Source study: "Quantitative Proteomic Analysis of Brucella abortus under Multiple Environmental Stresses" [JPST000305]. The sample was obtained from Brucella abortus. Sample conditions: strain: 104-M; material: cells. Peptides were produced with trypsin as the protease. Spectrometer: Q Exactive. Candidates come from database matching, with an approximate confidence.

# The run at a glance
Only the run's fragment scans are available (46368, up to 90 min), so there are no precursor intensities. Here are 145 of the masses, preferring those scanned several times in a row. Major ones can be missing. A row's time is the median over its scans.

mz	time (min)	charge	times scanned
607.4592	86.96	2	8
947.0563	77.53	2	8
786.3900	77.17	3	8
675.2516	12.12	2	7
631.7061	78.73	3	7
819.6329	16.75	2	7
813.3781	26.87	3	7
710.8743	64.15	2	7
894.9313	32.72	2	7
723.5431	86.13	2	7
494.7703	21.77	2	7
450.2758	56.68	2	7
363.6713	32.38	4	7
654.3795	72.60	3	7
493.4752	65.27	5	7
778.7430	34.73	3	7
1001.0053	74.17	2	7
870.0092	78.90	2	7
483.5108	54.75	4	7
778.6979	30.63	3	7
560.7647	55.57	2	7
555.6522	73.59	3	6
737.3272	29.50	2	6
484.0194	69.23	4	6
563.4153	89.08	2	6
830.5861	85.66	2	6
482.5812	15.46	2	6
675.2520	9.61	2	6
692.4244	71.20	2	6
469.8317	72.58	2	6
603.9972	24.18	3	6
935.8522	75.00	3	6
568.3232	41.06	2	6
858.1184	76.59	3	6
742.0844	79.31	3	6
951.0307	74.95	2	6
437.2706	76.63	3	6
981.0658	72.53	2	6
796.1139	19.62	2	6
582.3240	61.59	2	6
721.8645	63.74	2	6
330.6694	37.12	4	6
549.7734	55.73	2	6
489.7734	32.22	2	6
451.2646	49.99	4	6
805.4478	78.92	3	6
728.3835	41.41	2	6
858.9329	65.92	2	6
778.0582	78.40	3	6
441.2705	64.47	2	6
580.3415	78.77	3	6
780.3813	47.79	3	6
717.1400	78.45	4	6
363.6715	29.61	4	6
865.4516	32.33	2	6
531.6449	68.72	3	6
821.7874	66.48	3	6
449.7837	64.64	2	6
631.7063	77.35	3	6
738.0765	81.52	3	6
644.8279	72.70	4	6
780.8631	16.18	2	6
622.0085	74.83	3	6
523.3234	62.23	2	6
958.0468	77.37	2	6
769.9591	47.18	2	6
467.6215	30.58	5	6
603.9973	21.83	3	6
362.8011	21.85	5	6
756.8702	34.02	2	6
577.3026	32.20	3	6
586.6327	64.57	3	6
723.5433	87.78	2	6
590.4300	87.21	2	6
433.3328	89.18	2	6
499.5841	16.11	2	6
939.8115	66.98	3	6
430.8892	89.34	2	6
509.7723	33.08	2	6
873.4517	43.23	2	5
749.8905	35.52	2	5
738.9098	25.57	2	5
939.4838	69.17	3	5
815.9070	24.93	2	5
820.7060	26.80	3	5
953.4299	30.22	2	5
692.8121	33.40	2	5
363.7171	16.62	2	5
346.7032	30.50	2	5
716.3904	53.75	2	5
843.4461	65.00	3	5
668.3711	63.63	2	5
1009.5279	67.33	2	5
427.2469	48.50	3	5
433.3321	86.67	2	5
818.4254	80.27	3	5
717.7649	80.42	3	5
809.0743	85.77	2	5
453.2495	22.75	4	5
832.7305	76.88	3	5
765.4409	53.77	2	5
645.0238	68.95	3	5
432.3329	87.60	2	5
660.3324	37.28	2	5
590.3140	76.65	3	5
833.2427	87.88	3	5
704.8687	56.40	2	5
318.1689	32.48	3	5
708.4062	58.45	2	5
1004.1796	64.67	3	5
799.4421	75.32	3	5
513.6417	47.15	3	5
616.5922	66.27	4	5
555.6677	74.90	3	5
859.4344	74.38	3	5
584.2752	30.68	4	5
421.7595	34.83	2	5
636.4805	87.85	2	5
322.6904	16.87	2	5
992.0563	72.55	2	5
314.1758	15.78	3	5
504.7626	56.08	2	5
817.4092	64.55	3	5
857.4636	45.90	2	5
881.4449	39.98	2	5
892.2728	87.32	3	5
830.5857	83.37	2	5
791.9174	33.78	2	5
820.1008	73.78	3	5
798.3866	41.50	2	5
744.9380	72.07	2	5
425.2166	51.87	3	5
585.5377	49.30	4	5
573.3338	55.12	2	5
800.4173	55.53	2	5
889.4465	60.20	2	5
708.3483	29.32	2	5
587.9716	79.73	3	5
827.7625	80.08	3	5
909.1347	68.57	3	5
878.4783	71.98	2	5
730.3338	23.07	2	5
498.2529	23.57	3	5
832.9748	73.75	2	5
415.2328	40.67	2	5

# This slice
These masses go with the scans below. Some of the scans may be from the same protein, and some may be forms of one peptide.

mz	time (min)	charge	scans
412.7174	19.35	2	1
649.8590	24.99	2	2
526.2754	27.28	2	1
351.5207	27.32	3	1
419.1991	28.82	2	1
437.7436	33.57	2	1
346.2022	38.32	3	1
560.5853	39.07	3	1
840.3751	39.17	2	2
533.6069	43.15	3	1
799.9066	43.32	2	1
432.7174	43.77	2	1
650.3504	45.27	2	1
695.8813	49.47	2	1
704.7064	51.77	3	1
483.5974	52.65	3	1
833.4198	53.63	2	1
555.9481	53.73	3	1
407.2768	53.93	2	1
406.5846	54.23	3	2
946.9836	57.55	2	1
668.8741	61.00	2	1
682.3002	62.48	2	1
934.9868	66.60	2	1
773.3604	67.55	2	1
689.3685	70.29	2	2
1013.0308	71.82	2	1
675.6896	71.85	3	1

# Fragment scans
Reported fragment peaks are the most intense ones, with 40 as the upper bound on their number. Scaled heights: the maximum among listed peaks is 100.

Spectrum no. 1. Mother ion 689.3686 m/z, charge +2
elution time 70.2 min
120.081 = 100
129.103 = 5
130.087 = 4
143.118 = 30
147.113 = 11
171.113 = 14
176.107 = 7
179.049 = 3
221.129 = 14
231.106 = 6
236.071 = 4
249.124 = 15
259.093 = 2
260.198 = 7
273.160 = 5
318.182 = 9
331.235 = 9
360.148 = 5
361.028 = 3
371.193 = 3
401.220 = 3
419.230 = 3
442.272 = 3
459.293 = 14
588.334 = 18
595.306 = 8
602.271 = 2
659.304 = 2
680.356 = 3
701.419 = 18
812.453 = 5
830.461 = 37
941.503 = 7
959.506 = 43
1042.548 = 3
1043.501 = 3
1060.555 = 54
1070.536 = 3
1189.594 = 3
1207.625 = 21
First choice: GLFTEEIEQALK
Certainty: 99%
Protein: Porphobilinogen deaminase (hemC, Q57B08)
Interpreted peaks: {"imm(F)": 120.081, "y1-H2O": 129.103, "y1-NH3": 130.087, "a2": 143.118, "y1": 147.113, "b2": 171.113, "internal-FT-CO": 221.129, "internal-FT": 249.124, "internal-EE": 259.093, "y2": 260.198, "b3": 318.182, "y3": 331.235, "internal-IEQ": 371.193, "b4-H2O": 401.220, "b4": 419.230, "y4-NH3": 442.272, "y4": 459.293, "y5": 588.334, "y10-H2O++": 595.306, "b6-H2O": 659.304, "p-H2O++": 680.356, "y6": 701.419, "y7-H2O": 812.453, "y7": 830.461, "y8-H2O": 941.503, "y8": 959.506, "y9-H2O": 1042.548, "y9": 1060.555, "y10": 1207.625}

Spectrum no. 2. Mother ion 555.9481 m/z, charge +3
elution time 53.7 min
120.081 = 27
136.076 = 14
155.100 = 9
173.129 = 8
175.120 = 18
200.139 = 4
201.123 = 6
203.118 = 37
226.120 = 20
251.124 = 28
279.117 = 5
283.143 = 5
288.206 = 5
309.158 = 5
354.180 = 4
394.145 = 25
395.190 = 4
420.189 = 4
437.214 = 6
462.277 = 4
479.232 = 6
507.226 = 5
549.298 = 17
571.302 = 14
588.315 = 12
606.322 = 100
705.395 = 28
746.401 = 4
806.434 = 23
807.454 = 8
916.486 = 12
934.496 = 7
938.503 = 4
First choice: FMDLPQGATVGSSSLR
Certainty: 99%
Protein: Porphobilinogen deaminase (hemC, Q57B08)
Interpreted peaks: {"imm(F)": 120.081, "internal-TV-CO": 173.129, "y1": 175.120, "internal-TV": 201.123, "internal-PQ": 226.120, "a2": 251.124, "b2": 279.117, "internal-PQG": 283.143, "y2": 288.206, "internal-PQGA": 354.180, "b3": 394.145, "a4": 479.232, "b4": 507.226, "y5": 549.298, "y12-H2O++": 571.302, "y6-H2O": 588.315, "y6": 606.322, "y7": 705.395, "y8": 806.434, "y10-H2O": 916.486, "y10": 934.496}

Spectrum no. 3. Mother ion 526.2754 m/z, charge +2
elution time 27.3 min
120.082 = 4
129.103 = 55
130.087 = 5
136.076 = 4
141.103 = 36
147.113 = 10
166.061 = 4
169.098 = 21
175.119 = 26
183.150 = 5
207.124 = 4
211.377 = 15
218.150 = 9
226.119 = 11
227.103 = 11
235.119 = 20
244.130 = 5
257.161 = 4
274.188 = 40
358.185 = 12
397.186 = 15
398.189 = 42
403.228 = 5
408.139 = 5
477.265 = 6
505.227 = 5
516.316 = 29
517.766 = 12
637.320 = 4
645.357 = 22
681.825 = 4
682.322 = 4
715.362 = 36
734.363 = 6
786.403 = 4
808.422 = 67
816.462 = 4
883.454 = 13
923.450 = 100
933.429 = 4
First choice: KDYEIEVR
Certainty: 99%
Protein: Iron-sulfur cluster-binding protein (BruAb1_0385, Q57F01)
Interpreted peaks: {"imm(Y)": 136.076, "y1": 175.119, "b2-H2O": 226.119, "b2-NH3": 227.103, "b2": 244.130, "y2-NH3": 257.161, "y2": 274.188, "y3": 403.228, "internal-DYE": 408.139, "y4": 516.316, "p-NH3++": 517.766, "y5": 645.357, "y6": 808.422, "y7": 923.450}

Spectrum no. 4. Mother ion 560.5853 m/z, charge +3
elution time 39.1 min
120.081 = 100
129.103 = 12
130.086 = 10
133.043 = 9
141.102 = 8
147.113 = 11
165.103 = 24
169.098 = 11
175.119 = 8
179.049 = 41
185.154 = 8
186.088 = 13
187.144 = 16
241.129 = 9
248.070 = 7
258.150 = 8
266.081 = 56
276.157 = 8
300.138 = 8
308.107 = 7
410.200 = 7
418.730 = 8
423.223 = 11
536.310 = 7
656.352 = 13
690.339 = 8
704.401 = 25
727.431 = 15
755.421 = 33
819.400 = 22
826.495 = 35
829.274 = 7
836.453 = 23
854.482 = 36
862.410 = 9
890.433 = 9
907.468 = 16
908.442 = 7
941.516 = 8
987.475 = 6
First choice: FC[Carbamidomethyl]EETGHDPALFEK
Certainty: 90%
Protein: DUF3572 domain-containing protein (BruAb2_0612, Q578B1)
Interpreted peaks: {"imm(F)": 120.081, "y1-H2O": 129.103, "y1-NH3": 130.086, "imm(C(cam))": 133.043, "y1": 147.113, "y2-H2O": 258.150, "y2": 276.157, "b2": 308.107, "y3": 423.223, "y4": 536.310, "y6": 704.401}

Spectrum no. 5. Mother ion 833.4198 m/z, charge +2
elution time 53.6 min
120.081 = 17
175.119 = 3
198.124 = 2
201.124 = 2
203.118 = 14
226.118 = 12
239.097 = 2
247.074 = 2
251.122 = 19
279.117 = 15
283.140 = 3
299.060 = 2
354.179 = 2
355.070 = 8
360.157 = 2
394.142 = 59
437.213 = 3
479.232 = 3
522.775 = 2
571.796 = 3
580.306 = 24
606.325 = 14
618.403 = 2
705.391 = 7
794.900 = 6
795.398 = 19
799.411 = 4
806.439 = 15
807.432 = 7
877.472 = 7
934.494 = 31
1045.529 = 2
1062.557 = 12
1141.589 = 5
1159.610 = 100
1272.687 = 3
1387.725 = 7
Same neutral mass as scan 2, in a different charge state and at about the same time. Recurring here: that scan's b2, b3, y1, y6, y7, y8 and y10.
First choice: FMDLPQGATVGSSSLR
Certainty: 99%
Protein: Porphobilinogen deaminase (hemC, Q57B08)
Interpreted peaks: {"imm(F)": 120.081, "y1": 175.119, "internal-PQ-CO": 198.124, "internal-TV": 201.124, "internal-PQ": 226.118, "internal-MD": 247.074, "a2": 251.122, "b2": 279.117, "internal-PQG": 283.140, "internal-PQGA": 354.179, "internal-MDL": 360.157, "b3": 394.142, "y11-H2O++": 522.775, "y12-NH3++": 571.796, "y12++": 580.306, "y6": 606.325, "y7": 705.391, "y8": 806.439, "y9": 877.472, "y10": 934.494, "y11-NH3": 1045.529, "y11": 1062.557, "y12-H2O": 1141.589, "y12": 1159.610, "y13": 1272.687, "y14": 1387.725}

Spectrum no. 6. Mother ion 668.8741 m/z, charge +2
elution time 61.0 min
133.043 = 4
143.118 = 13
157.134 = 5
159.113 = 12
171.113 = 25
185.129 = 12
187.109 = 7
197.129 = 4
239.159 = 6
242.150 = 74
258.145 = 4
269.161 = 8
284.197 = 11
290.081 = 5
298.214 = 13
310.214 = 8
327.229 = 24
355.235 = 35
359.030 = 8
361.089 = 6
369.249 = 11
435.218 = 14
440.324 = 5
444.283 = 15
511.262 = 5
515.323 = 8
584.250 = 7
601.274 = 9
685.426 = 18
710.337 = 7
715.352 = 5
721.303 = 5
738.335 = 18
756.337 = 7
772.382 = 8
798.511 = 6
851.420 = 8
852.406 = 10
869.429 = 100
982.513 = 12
First choice: AVALLPGGFNQHL
Certainty: 99%
Protein: DUF3572 domain-containing protein (BruAb2_0612, Q578B1)
Interpreted peaks: {"a2": 143.118, "internal-AL-CO": 157.134, "b2": 171.113, "internal-AL": 185.129, "b3": 242.150, "y2": 269.161, "internal-VAL": 284.197, "internal-ALL": 298.214, "b4": 355.235, "y8++": 435.218, "y4": 511.262, "internal-PGGFNQ": 601.274, "y6": 715.352, "y7": 772.382, "y8-NH3": 852.406, "y8": 869.429, "y9": 982.513}
Probable co-eluting peptide: SVASVAGLC[Carbamidomethyl]EAC[Carbamidomethyl]IGIAPSLK/3 at m/z 668.35, with b2 187.109, b3 258.145, y4 444.283, y5 515.323, y7 685.426, y8 798.511

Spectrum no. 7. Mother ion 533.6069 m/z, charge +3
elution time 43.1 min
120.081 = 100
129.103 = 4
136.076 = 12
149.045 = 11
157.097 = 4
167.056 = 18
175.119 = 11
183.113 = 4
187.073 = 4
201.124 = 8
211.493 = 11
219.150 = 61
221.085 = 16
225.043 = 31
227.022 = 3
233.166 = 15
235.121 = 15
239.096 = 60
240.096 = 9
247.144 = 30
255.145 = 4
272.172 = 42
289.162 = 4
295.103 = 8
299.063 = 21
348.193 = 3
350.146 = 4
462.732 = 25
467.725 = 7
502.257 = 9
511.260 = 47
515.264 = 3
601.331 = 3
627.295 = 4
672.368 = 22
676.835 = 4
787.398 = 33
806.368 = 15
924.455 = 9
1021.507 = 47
First choice: VFVTMPHDAVTEPR
Certainty: 99%
Protein: Iron-sulfur cluster-binding protein (BruAb1_0385, Q57F01)
Interpreted peaks: {"imm(F)": 120.081, "y1": 175.119, "internal-VT-H2O": 183.113, "internal-DA": 187.073, "internal-VT": 201.124, "a2": 219.150, "internal-PH": 235.121, "b2": 247.144, "y2-NH3": 255.145, "y2": 272.172, "internal-FVT": 348.193, "internal-PHD": 350.146, "y8++": 462.732, "y9++": 511.260, "y5": 601.331, "y6": 672.368, "y12++": 676.835, "y7": 787.398, "y8": 924.455, "y9": 1021.507}

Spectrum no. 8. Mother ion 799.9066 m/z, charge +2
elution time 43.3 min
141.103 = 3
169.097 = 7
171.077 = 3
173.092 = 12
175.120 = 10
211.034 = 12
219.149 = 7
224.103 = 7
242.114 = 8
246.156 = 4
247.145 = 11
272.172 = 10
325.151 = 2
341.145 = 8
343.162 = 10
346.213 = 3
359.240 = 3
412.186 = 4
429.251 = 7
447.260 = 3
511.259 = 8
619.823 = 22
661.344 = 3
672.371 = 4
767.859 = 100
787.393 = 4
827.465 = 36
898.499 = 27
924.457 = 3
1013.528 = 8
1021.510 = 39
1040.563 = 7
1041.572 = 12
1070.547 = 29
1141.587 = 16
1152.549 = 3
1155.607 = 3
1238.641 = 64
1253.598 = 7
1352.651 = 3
Same neutral mass as scan 7, at another charge and at about the same time. The peaks in common include scan 7's b2, y1, y2, y6, y7, y8, y9 and y9++.
First choice: VFVTMPHDAVTEPR
Certainty: 99%
Protein: Iron-sulfur cluster-binding protein (BruAb1_0385, Q57F01)
Interpreted peaks: {"y1": 175.120, "a2": 219.149, "b2": 247.145, "y2": 272.172, "b3": 346.213, "b4-H2O": 429.251, "b4": 447.260, "y9++": 511.259, "y6": 672.371, "y7": 787.393, "y8": 924.457, "y9": 1021.510, "y10": 1152.549, "y11": 1253.598, "y12": 1352.651}

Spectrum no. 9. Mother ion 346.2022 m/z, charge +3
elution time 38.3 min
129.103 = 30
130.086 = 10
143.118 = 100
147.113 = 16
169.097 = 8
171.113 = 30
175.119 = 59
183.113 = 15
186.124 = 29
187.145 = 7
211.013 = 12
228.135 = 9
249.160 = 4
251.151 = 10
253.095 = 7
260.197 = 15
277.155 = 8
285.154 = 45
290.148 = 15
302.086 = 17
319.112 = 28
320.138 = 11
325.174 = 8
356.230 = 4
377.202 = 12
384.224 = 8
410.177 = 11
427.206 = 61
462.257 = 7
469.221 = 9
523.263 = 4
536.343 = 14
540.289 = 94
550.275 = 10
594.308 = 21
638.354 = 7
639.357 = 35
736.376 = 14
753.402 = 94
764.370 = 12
First choice: IGINVLHDR
Certainty: 99%
Protein: Iron-sulfur cluster-binding protein (BruAb1_0385, Q57F01)
Interpreted peaks: {"a2": 143.118, "b2": 171.113, "y1": 175.119, "internal-IN": 228.135, "internal-LH": 251.151, "internal-HD": 253.095, "internal-GIN": 285.154, "y2": 290.148, "y6++": 377.202, "internal-GINV": 384.224, "y3-NH3": 410.177, "y3": 427.206, "y8++": 462.257, "y4-NH3": 523.263, "y4": 540.289, "y5": 639.357, "y6-NH3": 736.376, "y6": 753.402}

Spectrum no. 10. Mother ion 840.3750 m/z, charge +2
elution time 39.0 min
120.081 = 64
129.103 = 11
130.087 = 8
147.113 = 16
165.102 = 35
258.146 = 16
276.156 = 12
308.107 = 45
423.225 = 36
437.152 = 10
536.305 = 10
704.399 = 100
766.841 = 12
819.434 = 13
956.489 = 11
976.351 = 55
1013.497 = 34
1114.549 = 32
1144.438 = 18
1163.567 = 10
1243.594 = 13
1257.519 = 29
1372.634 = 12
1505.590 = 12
Same neutral mass as scan 4, in a different charge state and at about the same time. Shared peaks include that scan's b2, y1, y2, y3, y4 and y6.
First choice: FC[Carbamidomethyl]EETGHDPALFEK
Certainty: 99%
Protein: DUF3572 domain-containing protein (BruAb2_0612, Q578B1)
Interpreted peaks: {"imm(F)": 120.081, "y1-H2O": 129.103, "y1-NH3": 130.087, "y1": 147.113, "y2-H2O": 258.146, "y2": 276.156, "b2": 308.107, "y3": 423.225, "b3": 437.152, "y4": 536.305, "y6": 704.399, "y13++": 766.841, "y7": 819.434, "y8": 956.489, "b8": 976.351, "y9": 1013.497, "y10": 1114.549, "b10": 1144.438, "y11": 1243.594, "b11": 1257.519, "y12": 1372.634}

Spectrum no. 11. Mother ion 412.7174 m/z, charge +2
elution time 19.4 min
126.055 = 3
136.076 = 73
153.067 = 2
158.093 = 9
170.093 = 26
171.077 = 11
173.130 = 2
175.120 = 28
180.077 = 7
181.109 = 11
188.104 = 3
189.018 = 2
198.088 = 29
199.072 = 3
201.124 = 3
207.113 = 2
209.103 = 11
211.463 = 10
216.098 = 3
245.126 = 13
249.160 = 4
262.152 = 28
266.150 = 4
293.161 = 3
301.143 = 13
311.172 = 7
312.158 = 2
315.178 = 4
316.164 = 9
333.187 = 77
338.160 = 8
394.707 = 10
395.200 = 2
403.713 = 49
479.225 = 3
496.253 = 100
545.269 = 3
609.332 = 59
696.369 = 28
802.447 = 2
First choice: QSLYASR
Certainty: 99%
Protein: Iron-sulfur cluster-binding protein (BruAb1_0385, Q57F01)
Interpreted peaks: {"imm(Y)": 136.076, "y1-NH3": 158.093, "internal-SL-CO": 173.130, "y1": 175.120, "a2": 188.104, "b2-H2O": 198.088, "b2-NH3": 199.072, "internal-SL": 201.124, "b2": 216.098, "y2-NH3": 245.126, "y2": 262.152, "b3-H2O": 311.172, "b3-NH3": 312.158, "y3-H2O": 315.178, "y3-NH3": 316.164, "y3": 333.187, "p-H2O++": 403.713, "y4-NH3": 479.225, "y4": 496.253, "b5-H2O": 545.269, "y5": 609.332, "y6": 696.369}

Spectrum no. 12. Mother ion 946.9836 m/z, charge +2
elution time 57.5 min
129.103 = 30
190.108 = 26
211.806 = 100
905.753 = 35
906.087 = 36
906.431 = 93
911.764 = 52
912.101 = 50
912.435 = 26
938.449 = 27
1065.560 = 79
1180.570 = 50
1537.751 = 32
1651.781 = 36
First choice: KLDAGEVDGTFLAC[Carbamidomethyl]AGLR
Certainty: 60%
Protein: Porphobilinogen deaminase (hemC, Q57B08), if the peptide is right
Interpreted peaks: {"p-NH3++": 938.449, "y10": 1065.560, "y11": 1180.570, "y16": 1651.781}

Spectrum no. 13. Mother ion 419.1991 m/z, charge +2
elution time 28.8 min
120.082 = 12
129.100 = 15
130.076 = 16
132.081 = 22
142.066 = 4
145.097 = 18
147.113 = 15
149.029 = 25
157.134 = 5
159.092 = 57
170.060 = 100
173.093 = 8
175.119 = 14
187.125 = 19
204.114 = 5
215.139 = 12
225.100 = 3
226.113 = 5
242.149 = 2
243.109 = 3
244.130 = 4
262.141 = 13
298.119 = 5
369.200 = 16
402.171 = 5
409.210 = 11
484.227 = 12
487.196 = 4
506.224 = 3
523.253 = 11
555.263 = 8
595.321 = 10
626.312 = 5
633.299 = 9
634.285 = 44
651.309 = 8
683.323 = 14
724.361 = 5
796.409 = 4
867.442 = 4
First choice: no peptide assigned

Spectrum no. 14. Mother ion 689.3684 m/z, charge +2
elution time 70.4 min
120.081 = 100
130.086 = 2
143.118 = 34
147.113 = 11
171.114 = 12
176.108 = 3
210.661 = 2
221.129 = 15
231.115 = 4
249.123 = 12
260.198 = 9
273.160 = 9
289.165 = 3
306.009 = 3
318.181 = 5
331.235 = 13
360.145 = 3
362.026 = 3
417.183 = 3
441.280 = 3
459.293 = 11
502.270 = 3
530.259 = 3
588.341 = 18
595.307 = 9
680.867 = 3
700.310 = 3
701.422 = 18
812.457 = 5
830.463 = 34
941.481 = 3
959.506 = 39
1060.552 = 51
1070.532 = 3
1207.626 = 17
Same precursor as scan 1 and at about the same time. The peaks in common include scan 1's y3, y4, y5, y6, y7, y8, y9 and y10.
First choice: GLFTEEIEQALK
Certainty: 99%
Protein: Porphobilinogen deaminase (hemC, Q57B08)
Interpreted peaks: {"imm(F)": 120.081, "y1-NH3": 130.086, "a2": 143.118, "y1": 147.113, "b2": 171.114, "internal-FT-CO": 221.129, "internal-FT-H2O": 231.115, "internal-FT": 249.123, "y2": 260.198, "b3": 318.181, "y3": 331.235, "y4-H2O": 441.280, "y4": 459.293, "b5-H2O": 530.259, "y5": 588.341, "y10-H2O++": 595.307, "y6": 701.422, "y7-H2O": 812.457, "y7": 830.463, "y8": 959.506, "y9": 1060.552, "y10": 1207.626}

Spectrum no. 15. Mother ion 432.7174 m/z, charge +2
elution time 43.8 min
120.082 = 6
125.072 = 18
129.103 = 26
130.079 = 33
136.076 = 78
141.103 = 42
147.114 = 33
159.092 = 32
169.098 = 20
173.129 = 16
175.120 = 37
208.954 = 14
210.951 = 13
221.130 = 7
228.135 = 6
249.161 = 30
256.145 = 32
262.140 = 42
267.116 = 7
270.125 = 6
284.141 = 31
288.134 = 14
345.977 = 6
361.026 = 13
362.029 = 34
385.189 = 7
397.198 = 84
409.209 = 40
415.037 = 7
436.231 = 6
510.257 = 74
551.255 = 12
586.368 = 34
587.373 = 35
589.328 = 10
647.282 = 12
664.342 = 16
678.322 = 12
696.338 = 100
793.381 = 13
First choice: APWTFDK
Certainty: 99%
Protein: Iron-sulfur cluster-binding protein (BruAb1_0385, Q57F01)
Interpreted peaks: {"imm(F)": 120.082, "y1-H2O": 129.103, "a2": 141.103, "y1": 147.114, "imm(W)": 159.092, "b2": 169.098, "internal-PW-CO": 256.145, "y2": 262.140, "internal-WT-H2O": 270.125, "internal-PW": 284.141, "internal-WT": 288.134, "internal-PWT": 385.189, "y6++": 397.198, "y3": 409.209, "y4": 510.257, "internal-PWTFD": 647.282, "y5-H2O": 678.322, "y5": 696.338}

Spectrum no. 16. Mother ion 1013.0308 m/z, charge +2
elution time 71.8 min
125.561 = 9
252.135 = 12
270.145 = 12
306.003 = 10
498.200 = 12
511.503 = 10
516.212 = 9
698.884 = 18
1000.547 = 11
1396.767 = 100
First choice: DMPTALPEGLHLSVFLER
Certainty: 60%
Protein: Porphobilinogen deaminase (hemC, Q57B08), if the peptide is right
Interpreted peaks: {"internal-PTA-H2O": 252.135, "internal-PTA": 270.145, "b5-H2O": 498.200, "b5": 516.212, "y12++": 698.884, "y8": 1000.547, "y12": 1396.767}

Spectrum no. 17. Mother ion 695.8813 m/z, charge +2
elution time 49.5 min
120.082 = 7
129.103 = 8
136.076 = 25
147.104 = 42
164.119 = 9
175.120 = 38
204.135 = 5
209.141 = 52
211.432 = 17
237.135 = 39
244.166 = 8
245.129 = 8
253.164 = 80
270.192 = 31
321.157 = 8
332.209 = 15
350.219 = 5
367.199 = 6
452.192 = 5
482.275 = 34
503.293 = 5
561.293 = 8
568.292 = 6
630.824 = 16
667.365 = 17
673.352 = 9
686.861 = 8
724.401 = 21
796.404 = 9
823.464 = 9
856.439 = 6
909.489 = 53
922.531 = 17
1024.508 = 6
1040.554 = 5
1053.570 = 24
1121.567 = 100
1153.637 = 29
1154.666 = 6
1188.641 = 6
First choice: LRPDIEVVMYR
Certainty: 99%
Protein: Porphobilinogen deaminase (hemC, Q57B08)
Interpreted peaks: {"imm(Y)": 136.076, "y1": 175.120, "b2-NH3": 253.164, "b2": 270.192, "y2-NH3": 321.157, "b3-NH3": 350.219, "y3-NH3": 452.192, "b4": 482.275, "y9++": 561.293, "y4": 568.292, "y10-NH3++": 630.824, "y5": 667.365, "p-H2O++": 686.861, "b6": 724.401, "y6": 796.404, "b7": 823.464, "y7": 909.489, "b8": 922.531, "y8": 1024.508, "b9": 1053.570, "y9": 1121.567}

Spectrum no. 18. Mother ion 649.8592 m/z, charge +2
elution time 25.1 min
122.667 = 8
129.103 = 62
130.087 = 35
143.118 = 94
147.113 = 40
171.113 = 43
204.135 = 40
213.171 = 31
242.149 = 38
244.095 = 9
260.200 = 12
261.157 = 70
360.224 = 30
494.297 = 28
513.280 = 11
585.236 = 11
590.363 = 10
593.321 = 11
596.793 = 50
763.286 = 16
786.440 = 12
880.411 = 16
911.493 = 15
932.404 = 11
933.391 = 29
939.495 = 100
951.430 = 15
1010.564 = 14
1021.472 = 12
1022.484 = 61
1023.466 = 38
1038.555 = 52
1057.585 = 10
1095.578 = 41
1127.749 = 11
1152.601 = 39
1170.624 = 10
First choice: IQDRPLSEVGGK
Certainty: 99%
Protein: Porphobilinogen deaminase (hemC, Q57B08)
Interpreted peaks: {"y1-H2O": 129.103, "y1-NH3": 130.087, "y1": 147.113, "y2": 204.135, "b2": 242.149, "internal-QD": 244.095, "y3": 261.157, "y4": 360.224, "b4": 513.280, "y11++": 593.321, "y8": 786.440, "a8": 911.493, "b8": 939.495, "a9": 1010.564, "b9": 1038.555, "y10": 1057.585, "b10": 1095.578, "b11": 1152.601}

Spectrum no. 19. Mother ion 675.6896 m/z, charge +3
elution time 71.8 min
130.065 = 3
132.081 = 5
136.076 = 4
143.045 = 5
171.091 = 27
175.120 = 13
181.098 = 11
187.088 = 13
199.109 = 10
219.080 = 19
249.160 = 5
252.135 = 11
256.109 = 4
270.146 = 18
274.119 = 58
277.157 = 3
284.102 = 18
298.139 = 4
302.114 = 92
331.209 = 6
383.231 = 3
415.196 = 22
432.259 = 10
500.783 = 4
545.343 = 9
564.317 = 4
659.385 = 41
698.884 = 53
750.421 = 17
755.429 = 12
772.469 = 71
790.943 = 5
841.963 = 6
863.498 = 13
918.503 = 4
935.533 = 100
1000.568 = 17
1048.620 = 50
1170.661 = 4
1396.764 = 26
First choice: DMPTALPEGLHLSVFLER
Certainty: 99%
Protein: Porphobilinogen deaminase (hemC, Q57B08)
Interpreted peaks: {"y1": 175.120, "a2": 219.080, "internal-PTA-H2O": 252.135, "internal-PTA": 270.146, "internal-PTAL": 383.231, "y7++": 432.259, "y8++": 500.783, "y4": 564.317, "y12++": 698.884, "y6": 750.421, "y13++": 755.429, "y14++": 790.943, "y7": 863.498, "y8": 1000.568, "y10": 1170.661, "y12": 1396.764}
Probable co-eluting peptide: DWLYLNLTGVR/2 at m/z 675.37, with b2 302.114, y3 331.209, b3 415.196, y5 545.343, y6 659.385, y7 772.469, y8 935.533, y9 1048.620

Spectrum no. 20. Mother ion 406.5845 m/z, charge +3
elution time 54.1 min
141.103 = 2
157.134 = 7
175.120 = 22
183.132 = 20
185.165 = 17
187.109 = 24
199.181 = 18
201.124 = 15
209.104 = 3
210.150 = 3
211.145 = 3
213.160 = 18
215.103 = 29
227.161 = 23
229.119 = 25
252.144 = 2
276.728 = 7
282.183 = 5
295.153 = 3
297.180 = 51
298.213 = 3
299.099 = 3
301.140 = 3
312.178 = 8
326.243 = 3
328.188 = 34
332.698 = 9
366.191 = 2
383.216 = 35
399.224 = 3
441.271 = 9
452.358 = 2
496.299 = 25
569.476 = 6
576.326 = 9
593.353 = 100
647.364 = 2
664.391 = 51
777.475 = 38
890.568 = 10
First choice: IDVLLAPLAHR
Certainty: 99%
Protein: Porphobilinogen deaminase (hemC, Q57B08)
Interpreted peaks: {"y1": 175.120, "internal-VL-CO": 185.165, "internal-DV-CO": 187.109, "a2": 201.124, "internal-AH": 209.104, "internal-PL": 211.145, "internal-VL": 213.160, "internal-DV": 215.103, "b2": 229.119, "internal-LAP": 282.183, "y2-NH3": 295.153, "y5++": 297.180, "internal-LLA": 298.213, "y2": 312.178, "internal-VLL": 326.243, "b3": 328.188, "y6++": 332.698, "y3-NH3": 366.191, "y3": 383.216, "b4": 441.271, "y4": 496.299, "y5-NH3": 576.326, "y5": 593.353, "y6-NH3": 647.364, "y6": 664.391, "y7": 777.475}

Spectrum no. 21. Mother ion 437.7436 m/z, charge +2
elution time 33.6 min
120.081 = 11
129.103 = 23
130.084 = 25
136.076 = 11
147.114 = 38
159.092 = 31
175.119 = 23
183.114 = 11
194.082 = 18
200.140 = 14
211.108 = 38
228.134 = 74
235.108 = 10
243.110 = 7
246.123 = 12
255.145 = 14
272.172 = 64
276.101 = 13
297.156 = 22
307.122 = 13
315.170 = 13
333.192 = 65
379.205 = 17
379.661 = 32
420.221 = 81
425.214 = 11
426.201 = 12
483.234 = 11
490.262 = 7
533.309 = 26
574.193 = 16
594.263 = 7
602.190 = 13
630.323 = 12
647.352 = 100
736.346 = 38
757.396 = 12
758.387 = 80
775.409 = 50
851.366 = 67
First choice: VQNLSWK
Certainty: 99%
Protein: Iron-sulfur cluster-binding protein (BruAb1_0385, Q57F01)
Interpreted peaks: {"y1-H2O": 129.103, "y1-NH3": 130.084, "y1": 147.114, "imm(W)": 159.092, "a2": 200.140, "b2-NH3": 211.108, "b2": 228.134, "internal-QN": 243.110, "y5-H2O++": 315.170, "y2": 333.192, "y6-H2O++": 379.205, "y3": 420.221, "y4": 533.309, "y5-NH3": 630.323, "y5": 647.352, "y6-H2O": 757.396, "y6-NH3": 758.387, "y6": 775.409}

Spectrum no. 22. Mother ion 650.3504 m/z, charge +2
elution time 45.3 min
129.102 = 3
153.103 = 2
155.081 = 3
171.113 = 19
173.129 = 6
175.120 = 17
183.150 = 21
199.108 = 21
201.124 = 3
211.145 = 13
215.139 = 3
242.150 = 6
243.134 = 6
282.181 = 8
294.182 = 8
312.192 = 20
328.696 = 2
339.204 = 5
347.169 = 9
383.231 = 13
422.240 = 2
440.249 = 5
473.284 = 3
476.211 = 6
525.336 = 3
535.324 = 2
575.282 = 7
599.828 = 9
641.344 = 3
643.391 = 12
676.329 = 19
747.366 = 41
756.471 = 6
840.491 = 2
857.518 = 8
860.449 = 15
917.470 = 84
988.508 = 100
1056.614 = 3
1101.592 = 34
First choice: TPIAGLATVEGDR
Certainty: 99%
Protein: Porphobilinogen deaminase (hemC, Q57B08)
Interpreted peaks: {"a2": 171.113, "internal-TV-CO": 173.129, "y1": 175.120, "internal-PI-CO": 183.150, "b2": 199.108, "internal-TV": 201.124, "internal-PI": 211.145, "internal-IAG": 242.150, "internal-PIA": 282.181, "b3-H2O": 294.182, "b3": 312.192, "internal-PIAG": 339.204, "y3": 347.169, "b4": 383.231, "b5-H2O": 422.240, "b5": 440.249, "y4": 476.211, "b6-H2O": 535.324, "y5": 575.282, "y12++": 599.828, "p-H2O++": 641.344, "y6": 676.329, "y7": 747.366, "y8": 860.449, "y9": 917.470, "y10": 988.508, "y11": 1101.592}

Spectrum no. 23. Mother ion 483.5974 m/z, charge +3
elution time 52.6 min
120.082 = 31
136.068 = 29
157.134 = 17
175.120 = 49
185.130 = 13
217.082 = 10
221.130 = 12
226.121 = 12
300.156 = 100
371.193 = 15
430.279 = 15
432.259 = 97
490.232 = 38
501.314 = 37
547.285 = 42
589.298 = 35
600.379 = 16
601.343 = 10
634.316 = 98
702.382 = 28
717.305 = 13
First choice: TPQYVLLSDGSIR
Certainty: 99%
Protein: Iron-sulfur cluster-binding protein (BruAb1_0385, Q57F01)
Interpreted peaks: {"y1": 175.120, "internal-PQ": 226.121, "y4": 432.259, "b4": 490.232, "y5": 547.285, "b5": 589.298, "y6": 634.316, "b6": 702.382}

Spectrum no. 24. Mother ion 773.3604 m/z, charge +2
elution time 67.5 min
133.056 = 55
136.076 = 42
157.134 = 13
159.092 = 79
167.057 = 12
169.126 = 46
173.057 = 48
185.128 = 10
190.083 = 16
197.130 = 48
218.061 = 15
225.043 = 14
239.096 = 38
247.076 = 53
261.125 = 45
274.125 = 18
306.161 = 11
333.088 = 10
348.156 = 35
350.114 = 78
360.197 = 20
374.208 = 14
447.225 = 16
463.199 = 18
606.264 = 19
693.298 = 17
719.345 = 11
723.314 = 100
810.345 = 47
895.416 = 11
First choice: not identified

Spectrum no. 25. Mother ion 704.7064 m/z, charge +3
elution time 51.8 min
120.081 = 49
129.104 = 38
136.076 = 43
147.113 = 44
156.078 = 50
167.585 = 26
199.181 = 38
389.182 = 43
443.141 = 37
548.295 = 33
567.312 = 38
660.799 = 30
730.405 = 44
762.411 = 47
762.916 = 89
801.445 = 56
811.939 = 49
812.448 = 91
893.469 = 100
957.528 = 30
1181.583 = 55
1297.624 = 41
First choice: TPQYVLLSDGSIRN[Deamidated]GYTVK
Certainty: 85%
Protein: Iron-sulfur cluster-binding protein (BruAb1_0385, Q57F01)
Interpreted peaks: {"imm(Y)": 136.076, "y1": 147.113, "internal-PQY": 389.182, "y10++": 548.295, "y5": 567.312, "y14++": 762.411, "y15++": 811.939, "y16++": 893.469, "y12": 1297.624}

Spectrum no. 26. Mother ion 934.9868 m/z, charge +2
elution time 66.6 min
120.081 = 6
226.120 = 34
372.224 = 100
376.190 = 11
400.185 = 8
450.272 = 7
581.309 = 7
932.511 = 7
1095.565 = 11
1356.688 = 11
First choice: AGVDGINFYNYGLIPQK
Certainty: 90%
Protein: Uncharacterized protein (BruAb2_0236, Q579L0)
Interpreted peaks: {"imm(F)": 120.081, "internal-PQ": 226.120, "y3": 372.224, "b5": 400.185, "y8": 932.511, "y9": 1095.565, "y11": 1356.688}

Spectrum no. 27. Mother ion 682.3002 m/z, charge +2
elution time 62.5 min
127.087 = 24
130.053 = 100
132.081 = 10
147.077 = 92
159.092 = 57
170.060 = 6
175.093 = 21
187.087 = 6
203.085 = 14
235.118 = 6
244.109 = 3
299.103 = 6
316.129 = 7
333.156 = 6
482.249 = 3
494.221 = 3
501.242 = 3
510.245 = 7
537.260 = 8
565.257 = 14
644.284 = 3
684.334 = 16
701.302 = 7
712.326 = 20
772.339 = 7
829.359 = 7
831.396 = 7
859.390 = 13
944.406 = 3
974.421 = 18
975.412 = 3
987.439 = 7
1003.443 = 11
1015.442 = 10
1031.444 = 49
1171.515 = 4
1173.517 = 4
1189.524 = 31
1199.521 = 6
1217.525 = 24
First choice: AMAGPHFFDGWQ
Certainty: 99%
Protein: Porphobilinogen deaminase (hemC, Q57B08)
Interpreted peaks: {"y1": 147.077, "imm(W)": 159.092, "a2": 175.093, "b2": 203.085, "internal-PH": 235.118, "internal-GW": 244.109, "y2-NH3": 316.129, "y2": 333.156, "a6": 537.260, "b6": 565.257, "internal-PHFFD": 644.284, "a7": 684.334, "internal-PHFFDG": 701.302, "b7": 712.326, "a8": 831.396, "b8": 859.390, "b9": 974.421, "a10": 1003.443, "y8-H2O": 1015.442, "b10": 1031.444, "a11": 1189.524, "b11-H2O": 1199.521, "b11": 1217.525}

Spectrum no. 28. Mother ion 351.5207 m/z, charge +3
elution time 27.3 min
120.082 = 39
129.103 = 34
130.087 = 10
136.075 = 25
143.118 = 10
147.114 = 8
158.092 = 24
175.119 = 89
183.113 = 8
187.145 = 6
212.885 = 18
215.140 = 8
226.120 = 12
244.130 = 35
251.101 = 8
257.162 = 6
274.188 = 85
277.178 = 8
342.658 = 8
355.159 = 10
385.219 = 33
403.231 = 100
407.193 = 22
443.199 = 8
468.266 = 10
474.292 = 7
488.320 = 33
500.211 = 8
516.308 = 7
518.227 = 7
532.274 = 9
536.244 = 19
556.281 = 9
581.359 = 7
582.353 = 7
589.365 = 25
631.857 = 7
First choice: KDYEIEVR via the M+1 peak
Certainty: 99%
Protein: Iron-sulfur cluster-binding protein (BruAb1_0385, Q57F01)
Interpreted peaks: {"imm(Y)": 136.075, "y1-NH3": 158.092, "y1": 175.119, "b2-H2O": 226.120, "b2": 244.130, "y2-NH3": 257.162, "y2": 274.188, "y3-H2O": 385.219, "y3": 403.231, "b3": 407.193, "b4-H2O": 518.227}

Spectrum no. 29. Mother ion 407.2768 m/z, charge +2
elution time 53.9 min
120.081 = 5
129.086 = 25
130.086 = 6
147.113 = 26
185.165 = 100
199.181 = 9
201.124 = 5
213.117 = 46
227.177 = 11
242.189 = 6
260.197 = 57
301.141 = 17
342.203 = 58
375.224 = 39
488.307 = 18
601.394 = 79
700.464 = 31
First choice: IVLIDLK
Certainty: 99%
Protein: Uncharacterized protein (BruAb2_0236, Q579L0)
Interpreted peaks: {"y1-NH3": 130.086, "y1": 147.113, "a2": 185.165, "internal-LI-CO": 199.181, "internal-LI": 227.177, "y2-H2O": 242.189, "y2": 260.197, "internal-LID": 342.203, "y3": 375.224, "y4": 488.307, "y5": 601.394, "y6": 700.464}

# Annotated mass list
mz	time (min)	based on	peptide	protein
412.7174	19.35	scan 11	QSLYASR	Iron-sulfur cluster-binding protein (Q57F01)
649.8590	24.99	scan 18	IQDRPLSEVGGK	hemC
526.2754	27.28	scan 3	KDYEIEVR	Iron-sulfur cluster-binding protein (Q57F01)
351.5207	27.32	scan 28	KDYEIEVR via the M+1 peak	Iron-sulfur cluster-binding protein (Q57F01)
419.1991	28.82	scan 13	unknown	-
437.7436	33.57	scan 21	VQNLSWK	Iron-sulfur cluster-binding protein (Q57F01)
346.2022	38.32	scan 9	IGINVLHDR	Iron-sulfur cluster-binding protein (Q57F01)
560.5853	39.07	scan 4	FC[Carbamidomethyl]EETGHDPALFEK	DUF3572 domain-containing protein (Q578B1)
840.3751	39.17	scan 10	FC[Carbamidomethyl]EETGHDPALFEK	DUF3572 domain-containing protein (Q578B1)
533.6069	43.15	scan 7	VFVTMPHDAVTEPR	Iron-sulfur cluster-binding protein (Q57F01)
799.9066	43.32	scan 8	VFVTMPHDAVTEPR	Iron-sulfur cluster-binding protein (Q57F01)
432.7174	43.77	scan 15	APWTFDK	Iron-sulfur cluster-binding protein (Q57F01)
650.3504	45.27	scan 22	TPIAGLATVEGDR	hemC
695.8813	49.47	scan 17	LRPDIEVVMYR	hemC
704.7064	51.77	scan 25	TPQYVLLSDGSIRN[Deamidated]GYTVK	Iron-sulfur cluster-binding protein (Q57F01)
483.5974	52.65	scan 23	TPQYVLLSDGSIR	Iron-sulfur cluster-binding protein (Q57F01)
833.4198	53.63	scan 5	FMDLPQGATVGSSSLR	hemC
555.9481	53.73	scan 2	FMDLPQGATVGSSSLR	hemC
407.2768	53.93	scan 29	IVLIDLK	Uncharacterized protein (Q579L0)
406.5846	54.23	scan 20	IDVLLAPLAHR	hemC
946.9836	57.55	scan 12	KLDAGEVDGTFLAC[Carbamidomethyl]AGLR (uncertain)	hemC, if the peptide is right
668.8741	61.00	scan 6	AVALLPGGFNQHL	DUF3572 domain-containing protein (Q578B1)
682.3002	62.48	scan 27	AMAGPHFFDGWQ	hemC
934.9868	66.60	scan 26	AGVDGINFYNYGLIPQK	Uncharacterized protein (Q579L0)
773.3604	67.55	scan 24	unknown	-
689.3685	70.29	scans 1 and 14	GLFTEEIEQALK	hemC
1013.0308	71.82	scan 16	DMPTALPEGLHLSVFLER (uncertain)	hemC, if the peptide is right
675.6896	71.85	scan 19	DMPTALPEGLHLSVFLER	hemC

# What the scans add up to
- Scans 1, 2, 5, 14, 17, 18, 19, 20, 22 and 27: 8 peptides of Porphobilinogen deaminase (hemC, Q57B08). These scans cover residues 55-78, 91-108, 123-138, 146-156, 219-229, 251-263 and 303-314 of its 314 residues. Scans 12 and 16 may belong here too.
- Scans 3, 7, 8, 9, 11, 15, 21, 23, 25 and 28: 8 peptides of Iron-sulfur cluster-binding protein (BruAb1_0385, Q57F01). These scans cover residues 20-26, 152-158, 361-367, 398-425 and 475-496 of its 516 residues.
- Scans 4, 6 and 10: 2 peptides of DUF3572 domain-containing protein (BruAb2_0612, Q578B1). These scans cover residues 95-121 of its 121 residues.
- Scans 26 and 29: 2 peptides of Uncharacterized protein (BruAb2_0236, Q579L0). These scans cover residues 285-291 and 366-382 of its 393 residues.